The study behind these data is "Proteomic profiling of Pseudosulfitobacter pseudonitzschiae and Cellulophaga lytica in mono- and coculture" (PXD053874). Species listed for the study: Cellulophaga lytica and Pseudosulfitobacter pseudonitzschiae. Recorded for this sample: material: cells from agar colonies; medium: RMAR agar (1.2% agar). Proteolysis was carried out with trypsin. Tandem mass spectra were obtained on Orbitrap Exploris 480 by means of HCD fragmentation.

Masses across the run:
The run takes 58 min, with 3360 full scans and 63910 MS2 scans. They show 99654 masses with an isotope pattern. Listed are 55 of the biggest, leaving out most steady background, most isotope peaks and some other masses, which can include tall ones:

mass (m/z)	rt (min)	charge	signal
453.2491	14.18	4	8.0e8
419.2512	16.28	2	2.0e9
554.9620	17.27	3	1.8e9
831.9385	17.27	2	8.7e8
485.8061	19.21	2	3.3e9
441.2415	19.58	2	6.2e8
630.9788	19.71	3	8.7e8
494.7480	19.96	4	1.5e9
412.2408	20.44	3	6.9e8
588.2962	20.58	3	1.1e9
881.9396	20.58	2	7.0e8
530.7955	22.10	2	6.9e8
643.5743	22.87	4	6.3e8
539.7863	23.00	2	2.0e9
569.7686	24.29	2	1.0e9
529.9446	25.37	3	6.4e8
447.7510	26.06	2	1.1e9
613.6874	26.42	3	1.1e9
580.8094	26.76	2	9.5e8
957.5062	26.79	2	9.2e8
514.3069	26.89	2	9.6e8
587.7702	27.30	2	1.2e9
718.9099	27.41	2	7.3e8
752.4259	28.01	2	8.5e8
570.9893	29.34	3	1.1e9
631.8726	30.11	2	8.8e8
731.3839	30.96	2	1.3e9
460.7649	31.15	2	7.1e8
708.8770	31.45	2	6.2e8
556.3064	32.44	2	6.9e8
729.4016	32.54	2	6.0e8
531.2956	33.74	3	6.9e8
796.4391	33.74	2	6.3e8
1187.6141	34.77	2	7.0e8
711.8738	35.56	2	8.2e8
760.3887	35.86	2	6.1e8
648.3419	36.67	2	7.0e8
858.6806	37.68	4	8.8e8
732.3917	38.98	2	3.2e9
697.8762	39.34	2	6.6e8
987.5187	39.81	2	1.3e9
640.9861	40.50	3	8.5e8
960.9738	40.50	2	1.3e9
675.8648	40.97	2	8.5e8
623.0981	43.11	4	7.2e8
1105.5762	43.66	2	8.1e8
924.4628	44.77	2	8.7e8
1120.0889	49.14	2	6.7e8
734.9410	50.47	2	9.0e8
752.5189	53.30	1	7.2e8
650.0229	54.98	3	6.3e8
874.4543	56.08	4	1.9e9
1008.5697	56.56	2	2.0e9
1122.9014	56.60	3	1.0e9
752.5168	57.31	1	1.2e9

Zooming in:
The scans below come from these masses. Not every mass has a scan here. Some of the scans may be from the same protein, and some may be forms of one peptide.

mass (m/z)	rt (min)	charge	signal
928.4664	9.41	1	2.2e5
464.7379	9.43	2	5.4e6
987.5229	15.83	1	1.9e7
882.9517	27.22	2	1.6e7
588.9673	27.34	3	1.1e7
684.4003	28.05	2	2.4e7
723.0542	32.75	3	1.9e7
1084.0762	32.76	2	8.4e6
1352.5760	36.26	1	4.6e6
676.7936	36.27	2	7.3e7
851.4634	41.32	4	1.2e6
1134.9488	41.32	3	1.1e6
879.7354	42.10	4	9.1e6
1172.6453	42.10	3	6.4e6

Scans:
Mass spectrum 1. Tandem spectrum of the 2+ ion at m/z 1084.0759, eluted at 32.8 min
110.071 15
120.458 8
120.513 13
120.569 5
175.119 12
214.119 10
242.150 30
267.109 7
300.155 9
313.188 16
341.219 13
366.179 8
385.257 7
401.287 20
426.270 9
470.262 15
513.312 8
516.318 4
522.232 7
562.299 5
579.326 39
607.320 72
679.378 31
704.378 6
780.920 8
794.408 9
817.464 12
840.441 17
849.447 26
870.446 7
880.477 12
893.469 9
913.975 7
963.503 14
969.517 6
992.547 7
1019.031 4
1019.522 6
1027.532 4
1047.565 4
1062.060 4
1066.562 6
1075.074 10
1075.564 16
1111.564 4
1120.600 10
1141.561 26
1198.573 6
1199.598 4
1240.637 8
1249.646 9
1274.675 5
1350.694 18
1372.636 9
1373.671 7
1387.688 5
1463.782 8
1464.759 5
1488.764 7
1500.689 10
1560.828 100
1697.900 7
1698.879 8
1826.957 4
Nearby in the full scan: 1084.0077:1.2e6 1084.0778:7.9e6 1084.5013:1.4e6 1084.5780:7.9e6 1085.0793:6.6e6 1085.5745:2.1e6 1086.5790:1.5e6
Candidates: {"IQVEHPITEQVVDYDLIR": "near certain, 99%"}
From: Biotin carboxylase (Celly_1266, F0RGR5)
Peak labels: 1560.828 (y13); 607.320 (b5); 579.326 (a5); 679.378 (y5); 242.150 (b2); 849.447 (y14 2+); 401.287 (y3); 1350.694 (y11); 840.441 (y14-H2O 2+); 1075.564 (precursor-NH3 2+); 470.262 (b4); 110.071 (Imm-H); 963.503 (y16 2+); 341.219 (b3); 175.119 (y1); 817.464 (b7); 1075.074 (precursor-H2O 2+); 1120.600 (y9); 1249.646 (y10); 794.408 (y6); 893.469 (y7); 780.920 (y13 2+); 366.179 (internal VEH); 1463.782 (y12); 1697.900 (y14); 992.547 (y8); 1488.764 (b13); 913.975 (y15 2+); 267.109 (internal EH); 704.378 (b6); 1274.675 (b11); 1019.031 (y17-NH3 2+); 1027.532 (y17 2+); 516.318 (y4)

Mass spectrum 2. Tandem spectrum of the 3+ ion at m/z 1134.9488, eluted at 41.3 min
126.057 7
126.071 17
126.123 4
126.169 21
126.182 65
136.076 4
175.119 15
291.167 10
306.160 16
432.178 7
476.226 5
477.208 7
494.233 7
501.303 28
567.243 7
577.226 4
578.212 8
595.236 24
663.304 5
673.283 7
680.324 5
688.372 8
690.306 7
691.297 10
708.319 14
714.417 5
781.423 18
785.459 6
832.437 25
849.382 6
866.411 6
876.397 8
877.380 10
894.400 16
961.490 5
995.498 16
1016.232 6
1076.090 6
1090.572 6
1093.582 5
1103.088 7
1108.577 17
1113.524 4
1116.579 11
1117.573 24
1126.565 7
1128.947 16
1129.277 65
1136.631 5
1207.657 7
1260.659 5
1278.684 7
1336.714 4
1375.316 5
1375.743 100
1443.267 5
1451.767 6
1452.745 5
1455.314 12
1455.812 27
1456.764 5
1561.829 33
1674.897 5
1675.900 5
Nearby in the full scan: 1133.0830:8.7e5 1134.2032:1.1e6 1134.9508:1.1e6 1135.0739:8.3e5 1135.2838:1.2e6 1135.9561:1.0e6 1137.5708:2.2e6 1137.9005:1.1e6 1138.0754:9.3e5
Candidates: {"QVEHPITEQVVDYDLIREQILVAGGVPISGK": "toss-up, 60%"}
From: Biotin carboxylase (Celly_1266, F0RGR5), if the peptide is right
Peak labels: 1129.277 (precursor-NH3 3+); 501.303 (y5); 1455.812 (y27 2+ iso1); 1128.947 (precursor-H2O 3+); 1455.314 (y27 2+); 291.167 (y3); 494.233 (b4); 477.208 (b4-NH3); 1016.232 (y28 3+); 1451.767 (b26 2+); 785.459 (y9); 1443.267 (b26-NH3 2+); 476.226 (b4-H2O); 714.417 (y8); 1260.659 (b11); 136.076 (Imm-Y); 1336.714 (b23-NH3 2+)

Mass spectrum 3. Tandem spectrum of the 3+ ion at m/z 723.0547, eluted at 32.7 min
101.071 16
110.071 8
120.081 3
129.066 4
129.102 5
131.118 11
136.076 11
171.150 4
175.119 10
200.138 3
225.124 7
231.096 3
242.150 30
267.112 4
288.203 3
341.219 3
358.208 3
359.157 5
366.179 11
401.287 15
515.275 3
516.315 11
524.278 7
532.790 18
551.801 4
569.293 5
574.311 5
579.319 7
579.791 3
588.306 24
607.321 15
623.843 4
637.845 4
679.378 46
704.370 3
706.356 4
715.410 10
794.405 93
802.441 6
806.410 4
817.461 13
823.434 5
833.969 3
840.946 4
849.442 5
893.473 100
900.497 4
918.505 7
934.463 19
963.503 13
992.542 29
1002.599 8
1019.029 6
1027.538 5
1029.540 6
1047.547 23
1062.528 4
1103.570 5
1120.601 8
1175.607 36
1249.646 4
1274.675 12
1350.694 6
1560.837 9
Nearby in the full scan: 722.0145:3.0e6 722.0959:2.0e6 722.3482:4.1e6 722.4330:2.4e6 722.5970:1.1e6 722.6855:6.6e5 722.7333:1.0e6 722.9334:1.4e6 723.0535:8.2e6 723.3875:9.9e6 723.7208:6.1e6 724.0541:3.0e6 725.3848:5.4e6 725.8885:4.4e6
Same neutral mass as scan 1, in a different charge state and at about the same time. Recurring here: that scan's y8, y9, y10, y11, y13, y14 2+, y16 2+ and y17 2+.
Candidates: {"IQVEHPITEQVVDYDLIR": "near certain, 99%"}
From: Biotin carboxylase (Celly_1266, F0RGR5)
Peak labels: 893.473 (y7); 794.405 (y6); 679.378 (y5); 1175.607 (b10); 242.150 (b2); 992.542 (y8); 588.306 (b10 2+); 1047.547 (b9); 101.071 (Imm-Q); 607.321 (b5); 401.287 (y3); 963.503 (y16 2+); 817.461 (b7); 1274.675 (b11); 516.315 (y4); 136.076 (Imm-Y); 366.179 (internal VEH); 175.119 (y1); 1560.837 (y13); 1120.601 (y9); 110.071 (Imm-H); 524.278 (b9 2+); 225.124 (b2-NH3); 918.505 (b8); 1350.694 (y11); 1029.540 (b9-H2O); 359.157 (internal TEQ); 1103.570 (y9-NH3); 849.442 (y14 2+); 569.293 (internal PITEQ); 1027.538 (y17 2+); 637.845 (b11 2+); 551.801 (y9-H2O 2+); 900.497 (b8-H2O); 1249.646 (y10); 579.791 (b10-NH3 2+); 515.275 (b9-H2O 2+); 704.370 (b6); 288.203 (y2); 341.219 (b3); 231.096 (internal TE)

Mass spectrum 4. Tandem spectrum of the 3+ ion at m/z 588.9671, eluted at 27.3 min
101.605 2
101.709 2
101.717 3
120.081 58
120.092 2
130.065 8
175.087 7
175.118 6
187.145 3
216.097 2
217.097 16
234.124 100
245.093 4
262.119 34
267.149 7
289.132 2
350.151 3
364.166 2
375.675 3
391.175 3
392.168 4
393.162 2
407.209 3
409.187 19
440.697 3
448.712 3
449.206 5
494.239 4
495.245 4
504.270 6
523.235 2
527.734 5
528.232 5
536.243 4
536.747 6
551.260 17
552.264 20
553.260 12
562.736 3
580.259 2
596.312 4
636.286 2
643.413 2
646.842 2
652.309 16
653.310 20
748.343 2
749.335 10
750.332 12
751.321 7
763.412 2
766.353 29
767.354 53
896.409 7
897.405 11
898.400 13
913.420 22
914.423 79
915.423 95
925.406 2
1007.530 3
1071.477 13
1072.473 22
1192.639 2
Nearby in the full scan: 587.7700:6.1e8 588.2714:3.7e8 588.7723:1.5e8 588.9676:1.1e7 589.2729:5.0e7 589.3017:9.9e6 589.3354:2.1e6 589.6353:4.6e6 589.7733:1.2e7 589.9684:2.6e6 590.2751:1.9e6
Candidates: {"LTEETPSPFMTDKLR": "very likely, 90%"}
From: Biotin carboxylase (Celly_1266, F0RGR5)
Peak labels: 120.081 (Imm-F); 653.310 (b6-H2O); 175.118 (y1); 504.270 (y8 2+); 596.312 (y10 2+); 1007.530 (y8); 187.145 (a2); 763.412 (y6); 646.842 (y11 2+)

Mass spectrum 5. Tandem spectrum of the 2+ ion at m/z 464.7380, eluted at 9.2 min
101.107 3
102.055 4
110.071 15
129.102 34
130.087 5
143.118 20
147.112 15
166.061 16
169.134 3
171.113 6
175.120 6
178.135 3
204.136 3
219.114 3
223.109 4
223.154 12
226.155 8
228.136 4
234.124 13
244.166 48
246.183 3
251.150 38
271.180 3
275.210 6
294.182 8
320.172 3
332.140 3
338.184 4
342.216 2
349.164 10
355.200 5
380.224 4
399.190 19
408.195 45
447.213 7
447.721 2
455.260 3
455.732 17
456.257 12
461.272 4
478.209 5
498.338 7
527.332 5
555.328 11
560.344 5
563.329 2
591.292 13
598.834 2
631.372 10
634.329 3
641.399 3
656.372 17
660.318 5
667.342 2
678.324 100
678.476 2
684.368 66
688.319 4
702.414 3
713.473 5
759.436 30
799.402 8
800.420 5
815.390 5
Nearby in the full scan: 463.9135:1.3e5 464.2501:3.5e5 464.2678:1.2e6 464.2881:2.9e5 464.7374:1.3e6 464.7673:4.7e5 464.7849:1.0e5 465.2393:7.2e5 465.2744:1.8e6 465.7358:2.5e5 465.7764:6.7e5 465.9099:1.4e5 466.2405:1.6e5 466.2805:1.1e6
Candidates: {"LHSIEC[+71.0371]R": "very likely, 90%"}
From: Biotin carboxylase (Celly_1266, F0RGR5)
Peak labels: 678.324 (y5); 408.195 (y6 2+); 251.150 (b2); 399.190 (y6-H2O 2+); 455.732 (precursor-H2O 2+); 110.071 (Imm-H); 591.292 (y4); 223.154 (a2); 349.164 (y2); 175.120 (y1); 660.318 (y5-H2O); 815.390 (y6); 478.209 (y3); 338.184 (b3); 102.055 (Imm-E); 332.140 (y2-NH3); 320.172 (b3-H2O)
Another precursor seems to contribute: GIGAAVADKK/2 at m/z 465.27, with 147.112 (y1); 171.113 (b2); 228.136 (b3); 275.210 (y2); 461.272 (y4); 560.344 (y5); 702.414 (y7); 759.436 (y8)

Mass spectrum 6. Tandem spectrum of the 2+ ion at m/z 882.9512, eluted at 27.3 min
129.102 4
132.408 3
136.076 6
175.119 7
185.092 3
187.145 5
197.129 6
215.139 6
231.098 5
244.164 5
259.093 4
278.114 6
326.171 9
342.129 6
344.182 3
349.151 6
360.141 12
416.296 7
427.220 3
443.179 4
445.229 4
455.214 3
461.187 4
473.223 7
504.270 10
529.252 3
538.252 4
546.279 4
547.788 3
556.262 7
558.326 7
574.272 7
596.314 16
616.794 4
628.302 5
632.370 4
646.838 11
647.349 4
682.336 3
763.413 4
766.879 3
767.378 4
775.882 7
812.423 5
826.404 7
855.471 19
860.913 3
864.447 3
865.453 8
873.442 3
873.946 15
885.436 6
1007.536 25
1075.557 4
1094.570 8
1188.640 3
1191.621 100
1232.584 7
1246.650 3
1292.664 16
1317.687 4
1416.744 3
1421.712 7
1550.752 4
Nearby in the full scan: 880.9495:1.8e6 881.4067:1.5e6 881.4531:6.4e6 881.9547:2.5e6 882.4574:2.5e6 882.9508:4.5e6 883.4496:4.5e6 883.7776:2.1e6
The same neutral mass as scan 4, at another charge and at about the same time. Recurring here: scan 4's y1, y6, y8, y8 2+, y10 2+ and y11 2+.
Candidates: {"LTEETPSPFMTDKLR": "near certain, 99%"}
From: Biotin carboxylase (Celly_1266, F0RGR5)
Peak labels: 1191.621 (y10); 1007.536 (y8); 596.314 (y10 2+); 1292.664 (y11); 873.946 (precursor-H2O 2+); 360.141 (internal TEE); 646.838 (y11 2+); 504.270 (y8 2+); 326.171 (b3-H2O); 1094.570 (y9); 416.296 (y3); 574.272 (b5); 556.262 (b5-H2O); 473.223 (b4); 826.404 (y14 2+); 1421.712 (y12); 175.119 (y1); 775.882 (y13 2+); 215.139 (b2); 197.129 (b2-H2O); 342.129 (internal TEE-H2O); 187.145 (a2); 231.098 (internal TE); 461.187 (internal TEET); 763.413 (y6); 259.093 (internal EE); 1550.752 (y13); 632.370 (y5); 445.229 (a4); 546.279 (a5); 767.378 (y13-H2O 2+ iso1); 344.182 (b3); 455.214 (b4-H2O); 547.788 (y9 2+); 766.879 (y13-H2O 2+); 185.092 (internal PS)
Another precursor seems to contribute: EAIAELQEKGYAIPSYPDDPKDAK/3 at m/z 883.45, with 558.326 (y5); 885.436 (y8); 1232.584 (y11); 1416.744 (b13)

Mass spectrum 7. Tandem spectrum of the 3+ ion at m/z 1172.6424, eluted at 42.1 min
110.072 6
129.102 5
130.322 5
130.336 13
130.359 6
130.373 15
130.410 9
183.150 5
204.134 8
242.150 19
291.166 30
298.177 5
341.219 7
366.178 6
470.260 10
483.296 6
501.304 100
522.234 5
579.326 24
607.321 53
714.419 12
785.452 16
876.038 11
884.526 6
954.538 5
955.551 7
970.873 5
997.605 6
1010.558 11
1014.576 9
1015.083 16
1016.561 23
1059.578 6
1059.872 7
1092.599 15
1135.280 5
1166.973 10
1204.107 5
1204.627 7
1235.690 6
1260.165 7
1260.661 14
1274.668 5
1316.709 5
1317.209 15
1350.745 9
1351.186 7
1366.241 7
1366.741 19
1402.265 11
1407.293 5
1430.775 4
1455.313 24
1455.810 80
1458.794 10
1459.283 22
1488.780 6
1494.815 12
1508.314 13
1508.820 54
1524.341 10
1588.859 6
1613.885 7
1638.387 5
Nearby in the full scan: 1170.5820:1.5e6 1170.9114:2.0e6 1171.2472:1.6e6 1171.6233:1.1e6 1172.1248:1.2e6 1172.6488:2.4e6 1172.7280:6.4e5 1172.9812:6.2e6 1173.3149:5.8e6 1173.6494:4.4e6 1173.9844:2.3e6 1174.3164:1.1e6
Compared with scan 3, the neutral mass is about 1348.76 Da heavier. Recurring here: scan 3's b2, b3, b5 and b11.
Candidates: {"IQVEHPITEQVVDYDLIREQILVAGGVPISGK": "very likely, 90%"}
From: Biotin carboxylase (Celly_1266, F0RGR5)
Peak labels: 501.304 (y5); 607.321 (b5); 291.166 (y3); 579.326 (a5); 1455.313 (y27 2+); 1459.283 (b26 2+ iso1); 1366.741 (b23 2+ iso1); 242.150 (b2); 785.452 (y9); 1015.083 (y19 2+ iso1); 1260.661 (b21 2+ iso1); 1508.314 (b27 2+); 714.419 (y8); 1458.794 (b26 2+); 470.260 (b4); 1166.973 (precursor-NH3 3+); 1014.576 (y19 2+); 204.134 (y2); 1260.165 (b21 2+); 1366.241 (b23 2+); 341.219 (b3); 483.296 (y5-H2O); 997.605 (y11); 366.178 (internal VEH); 110.072 (Imm-H); 1488.780 (b13); 884.526 (y10); 1274.668 (b11); 298.177 (internal PIS); 129.102 (y1-H2O); 1316.709 (b22 2+)

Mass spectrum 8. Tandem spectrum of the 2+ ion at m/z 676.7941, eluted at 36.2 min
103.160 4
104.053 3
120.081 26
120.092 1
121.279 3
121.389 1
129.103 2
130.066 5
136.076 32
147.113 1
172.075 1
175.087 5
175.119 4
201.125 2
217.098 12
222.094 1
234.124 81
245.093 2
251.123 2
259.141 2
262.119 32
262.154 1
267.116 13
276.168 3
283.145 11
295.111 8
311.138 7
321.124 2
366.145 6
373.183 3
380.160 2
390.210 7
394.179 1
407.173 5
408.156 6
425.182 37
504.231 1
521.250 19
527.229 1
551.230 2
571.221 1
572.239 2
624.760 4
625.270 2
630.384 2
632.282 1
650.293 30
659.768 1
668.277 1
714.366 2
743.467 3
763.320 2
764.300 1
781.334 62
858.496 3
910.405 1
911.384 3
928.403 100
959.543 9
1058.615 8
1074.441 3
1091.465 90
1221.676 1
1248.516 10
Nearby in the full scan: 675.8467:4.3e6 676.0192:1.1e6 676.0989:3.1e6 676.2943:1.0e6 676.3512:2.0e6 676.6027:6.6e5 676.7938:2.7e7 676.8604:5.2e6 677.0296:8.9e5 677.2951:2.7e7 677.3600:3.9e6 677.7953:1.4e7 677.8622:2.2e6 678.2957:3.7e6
Candidates: {"NFYFMEMNTR": "near certain, 99%"}
From: Biotin carboxylase (Celly_1266, F0RGR5)
Peak labels: 928.403 (y7); 1091.465 (y8); 234.124 (a2); 781.334 (y6); 425.182 (b3); 136.076 (Imm-Y); 262.119 (b2); 650.293 (y5); 120.081 (Imm-F); 521.250 (y4); 283.145 (internal FY-CO); 311.138 (internal FY); 390.210 (y3); 408.156 (b3-NH3); 407.173 (b3-H2O); 175.119 (y1); 373.183 (y3-NH3); 104.053 (Imm-M); 1074.441 (y8-NH3); 911.384 (y7-NH3); 276.168 (y2); 245.093 (b2-NH3); 763.320 (y6-H2O); 259.141 (y2-NH3); 764.300 (y6-NH3); 571.221 (internal YFME); 632.282 (y5-H2O); 668.277 (precursor-NH3 2+)

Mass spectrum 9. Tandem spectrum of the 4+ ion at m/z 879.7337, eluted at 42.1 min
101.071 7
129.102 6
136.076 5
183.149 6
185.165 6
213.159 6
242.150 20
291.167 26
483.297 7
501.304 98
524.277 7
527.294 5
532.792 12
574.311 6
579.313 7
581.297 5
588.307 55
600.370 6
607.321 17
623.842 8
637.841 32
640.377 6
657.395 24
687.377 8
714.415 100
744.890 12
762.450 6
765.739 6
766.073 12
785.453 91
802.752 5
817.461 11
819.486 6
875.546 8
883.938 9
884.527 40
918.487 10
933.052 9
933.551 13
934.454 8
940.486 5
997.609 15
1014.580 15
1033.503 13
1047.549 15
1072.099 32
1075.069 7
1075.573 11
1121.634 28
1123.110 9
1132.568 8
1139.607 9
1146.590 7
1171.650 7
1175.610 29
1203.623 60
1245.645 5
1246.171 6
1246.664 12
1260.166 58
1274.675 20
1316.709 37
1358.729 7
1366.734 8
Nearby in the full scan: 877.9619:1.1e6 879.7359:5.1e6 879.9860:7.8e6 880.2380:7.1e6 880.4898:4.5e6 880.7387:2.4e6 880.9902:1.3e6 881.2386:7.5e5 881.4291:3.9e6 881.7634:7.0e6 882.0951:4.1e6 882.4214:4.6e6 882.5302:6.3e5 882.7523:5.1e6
Same neutral mass as scan 7, at another charge and at about the same time. The peaks in common include that scan's b22 2+, y3, y5, y8, y9, y10, y11 and y19 2+.
Candidates: {"IQVEHPITEQVVDYDLIREQILVAGGVPISGK": "near certain, 99%"}
From: Biotin carboxylase (Celly_1266, F0RGR5)
Peak labels: 714.415 (y8); 501.304 (y5); 785.453 (y9); 1203.623 (b20 2+); 1260.166 (b21 2+); 588.307 (b10 2+); 884.527 (y10); 1316.709 (b22 2+); 637.841 (b11 2+); 1072.099 (y20 2+); 1175.610 (b10); 1121.634 (y21 2+); 291.167 (y3); 657.395 (y7); 242.150 (b2); 1274.675 (b11); 607.321 (b5); 997.609 (y11); 1014.580 (y19 2+); 1047.549 (b9); 933.551 (y18 2+ iso1); 744.890 (b13 2+); 817.461 (b7); 1075.573 (b18 2+ iso1); 933.052 (y18 2+); 1139.607 (b19 2+); 883.938 (b15 2+); 687.377 (b12 2+); 875.546 (y17 2+); 101.071 (Imm-Q); 1075.069 (b18 2+); 524.277 (b9 2+); 483.297 (y5-H2O); 213.159 (internal LV); 640.377 (y7-NH3); 762.450 (y15 2+); 185.165 (internal LV-CO); 600.370 (y6); 129.102 (y1-H2O); 802.752 (b20 3+); 136.076 (Imm-Y); 527.294 (internal IREQ); 940.486 (b16 2+)

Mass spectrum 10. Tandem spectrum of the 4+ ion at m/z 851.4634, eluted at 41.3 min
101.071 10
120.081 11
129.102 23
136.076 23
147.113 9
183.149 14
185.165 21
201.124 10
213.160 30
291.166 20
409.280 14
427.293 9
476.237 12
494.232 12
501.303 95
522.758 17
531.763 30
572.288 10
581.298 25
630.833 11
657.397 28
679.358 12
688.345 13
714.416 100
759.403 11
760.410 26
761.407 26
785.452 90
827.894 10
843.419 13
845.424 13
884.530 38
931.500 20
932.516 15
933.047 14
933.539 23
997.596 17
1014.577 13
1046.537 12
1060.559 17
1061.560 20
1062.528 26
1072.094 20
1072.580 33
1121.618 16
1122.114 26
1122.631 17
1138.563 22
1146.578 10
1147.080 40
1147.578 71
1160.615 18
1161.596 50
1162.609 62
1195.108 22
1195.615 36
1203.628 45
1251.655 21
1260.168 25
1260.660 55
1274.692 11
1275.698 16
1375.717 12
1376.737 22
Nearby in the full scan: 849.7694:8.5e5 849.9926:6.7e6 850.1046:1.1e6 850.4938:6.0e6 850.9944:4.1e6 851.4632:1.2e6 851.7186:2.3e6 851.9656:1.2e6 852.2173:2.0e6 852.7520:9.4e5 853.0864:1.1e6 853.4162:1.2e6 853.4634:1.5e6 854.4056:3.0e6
Relative to scan 7, this peptide measures about 113.08 Da lighter. Shared peaks include that scan's y3, y5, y8, y9, y10, y11 and y19 2+. Moved by the same mass, divided by the ion's charge: that scan's b5 to 494.232 (b4 here), b11 to 1161.596 (b10 here), b21 2+ to 1203.628 (b20 2+ here), b22 2+ to 1260.168 (b21 2+ here).
Candidates: {"QVEHPITEQVVDYDLIREQILVAGGVPISGK": "near certain, 99%"}
From: Biotin carboxylase (Celly_1266, F0RGR5)
Peak labels: 714.416 (y8); 501.303 (y5); 785.452 (y9); 1147.578 (b19 2+ iso1); 1162.609 (b10 iso1); 1260.660 (b11); 1161.596 (b10); 1203.628 (b20 2+); 1147.080 (b19 2+); 884.530 (y10); 1195.615 (b20-NH3 2+ iso1); 213.160 (internal LV); 531.763 (b9 2+); 657.397 (y7); 1122.114 (y21 2+ iso1); 1062.528 (b9); 581.298 (b10 2+); 1260.168 (b21 2+); 129.102 (y1-H2O); 136.076 (Imm-Y); 1138.563 (b19-NH3 2+); 1195.108 (b20-NH3 2+); 1251.655 (b21-NH3 2+); 185.165 (internal LV-CO); 1072.094 (y20 2+); 291.166 (y3); 997.596 (y11); 522.758 (b9-H2O 2+); 1121.618 (y21 2+); 933.047 (y18 2+); 1014.577 (y19 2+); 688.345 (b12 2+); 494.232 (b4); 679.358 (b17 3+); 630.833 (b11 2+); 101.071 (a1); 201.124 (internal IS); 572.288 (b10-H2O 2+); 147.113 (y1)

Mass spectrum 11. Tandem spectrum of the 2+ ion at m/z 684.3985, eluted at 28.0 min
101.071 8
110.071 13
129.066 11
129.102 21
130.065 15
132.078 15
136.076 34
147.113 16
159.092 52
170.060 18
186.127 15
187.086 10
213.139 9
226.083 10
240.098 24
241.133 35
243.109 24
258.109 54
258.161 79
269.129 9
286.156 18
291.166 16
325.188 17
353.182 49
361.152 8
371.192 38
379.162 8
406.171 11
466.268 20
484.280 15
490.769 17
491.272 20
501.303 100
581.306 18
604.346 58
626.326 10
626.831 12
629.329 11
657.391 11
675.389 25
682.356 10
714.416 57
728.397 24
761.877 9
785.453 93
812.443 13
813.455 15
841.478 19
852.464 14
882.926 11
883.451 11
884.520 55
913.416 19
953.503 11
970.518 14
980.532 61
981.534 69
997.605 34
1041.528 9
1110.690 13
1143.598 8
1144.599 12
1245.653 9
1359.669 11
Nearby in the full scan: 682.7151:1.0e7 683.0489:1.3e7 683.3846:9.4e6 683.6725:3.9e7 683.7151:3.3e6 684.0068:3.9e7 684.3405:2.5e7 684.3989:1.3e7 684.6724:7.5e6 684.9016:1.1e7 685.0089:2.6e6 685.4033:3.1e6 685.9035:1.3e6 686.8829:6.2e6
Compared with scan 10, the neutral mass is about 2035.04 Da lighter. Shared peaks include that scan's y1, y3, y5, y7, y8, y9, y10 and y11.
Candidates: {"EQILVAGGVPISGK": "near certain, 99%"}
From: Biotin carboxylase (Celly_1266, F0RGR5)
Peak labels: 501.303 (y5); 785.453 (y9); 714.416 (y8); 884.520 (y10); 258.109 (b2); 353.182 (b3-H2O); 371.192 (b3); 997.605 (y11); 675.389 (precursor-H2O 2+); 240.098 (b2-H2O); 129.102 (y1-H2O); 466.268 (b4-H2O); 147.113 (y1); 291.166 (y3); 484.280 (b4); 1110.690 (y12); 657.391 (y7); 101.071 (Imm-Q)
Another precursor seems to contribute: TRIEEVIEQTGLTPEAHK/3 at m/z 684.37, with 581.306 (y5); 629.329 (b5); 682.356 (y6); 728.397 (b6); 841.478 (b7); 953.503 (y9); 970.518 (b8)

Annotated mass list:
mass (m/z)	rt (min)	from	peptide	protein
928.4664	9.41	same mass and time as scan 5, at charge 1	LHSIEC[+71.0371]R	Biotin carboxylase (F0RGR5)
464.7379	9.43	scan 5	LHSIEC[+71.0371]R	Biotin carboxylase (F0RGR5)
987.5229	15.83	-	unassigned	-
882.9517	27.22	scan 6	LTEETPSPFMTDKLR	Biotin carboxylase (F0RGR5)
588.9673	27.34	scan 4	LTEETPSPFMTDKLR	Biotin carboxylase (F0RGR5)
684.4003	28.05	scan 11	EQILVAGGVPISGK	Biotin carboxylase (F0RGR5)
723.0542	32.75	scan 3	IQVEHPITEQVVDYDLIR	Biotin carboxylase (F0RGR5)
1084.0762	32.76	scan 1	IQVEHPITEQVVDYDLIR	Biotin carboxylase (F0RGR5)
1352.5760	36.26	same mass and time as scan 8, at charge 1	NFYFMEMNTR	Biotin carboxylase (F0RGR5)
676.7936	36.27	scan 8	NFYFMEMNTR	Biotin carboxylase (F0RGR5)
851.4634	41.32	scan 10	QVEHPITEQVVDYDLIREQILVAGGVPISGK	Biotin carboxylase (F0RGR5)
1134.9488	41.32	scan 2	QVEHPITEQVVDYDLIREQILVAGGVPISGK (uncertain)	Biotin carboxylase (F0RGR5), if the peptide is right
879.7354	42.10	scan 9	IQVEHPITEQVVDYDLIREQILVAGGVPISGK	Biotin carboxylase (F0RGR5)
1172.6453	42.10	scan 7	IQVEHPITEQVVDYDLIREQILVAGGVPISGK	Biotin carboxylase (F0RGR5)

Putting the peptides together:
- Scans 1, 3, 4, 5, 6, 7, 8, 9, 10 and 11: 7 peptides of Biotin carboxylase (Celly_1266, F0RGR5). These scans cover residues 238-252, 283-324 and 330-336 of its 451 residues. Scan 2 may belong here too.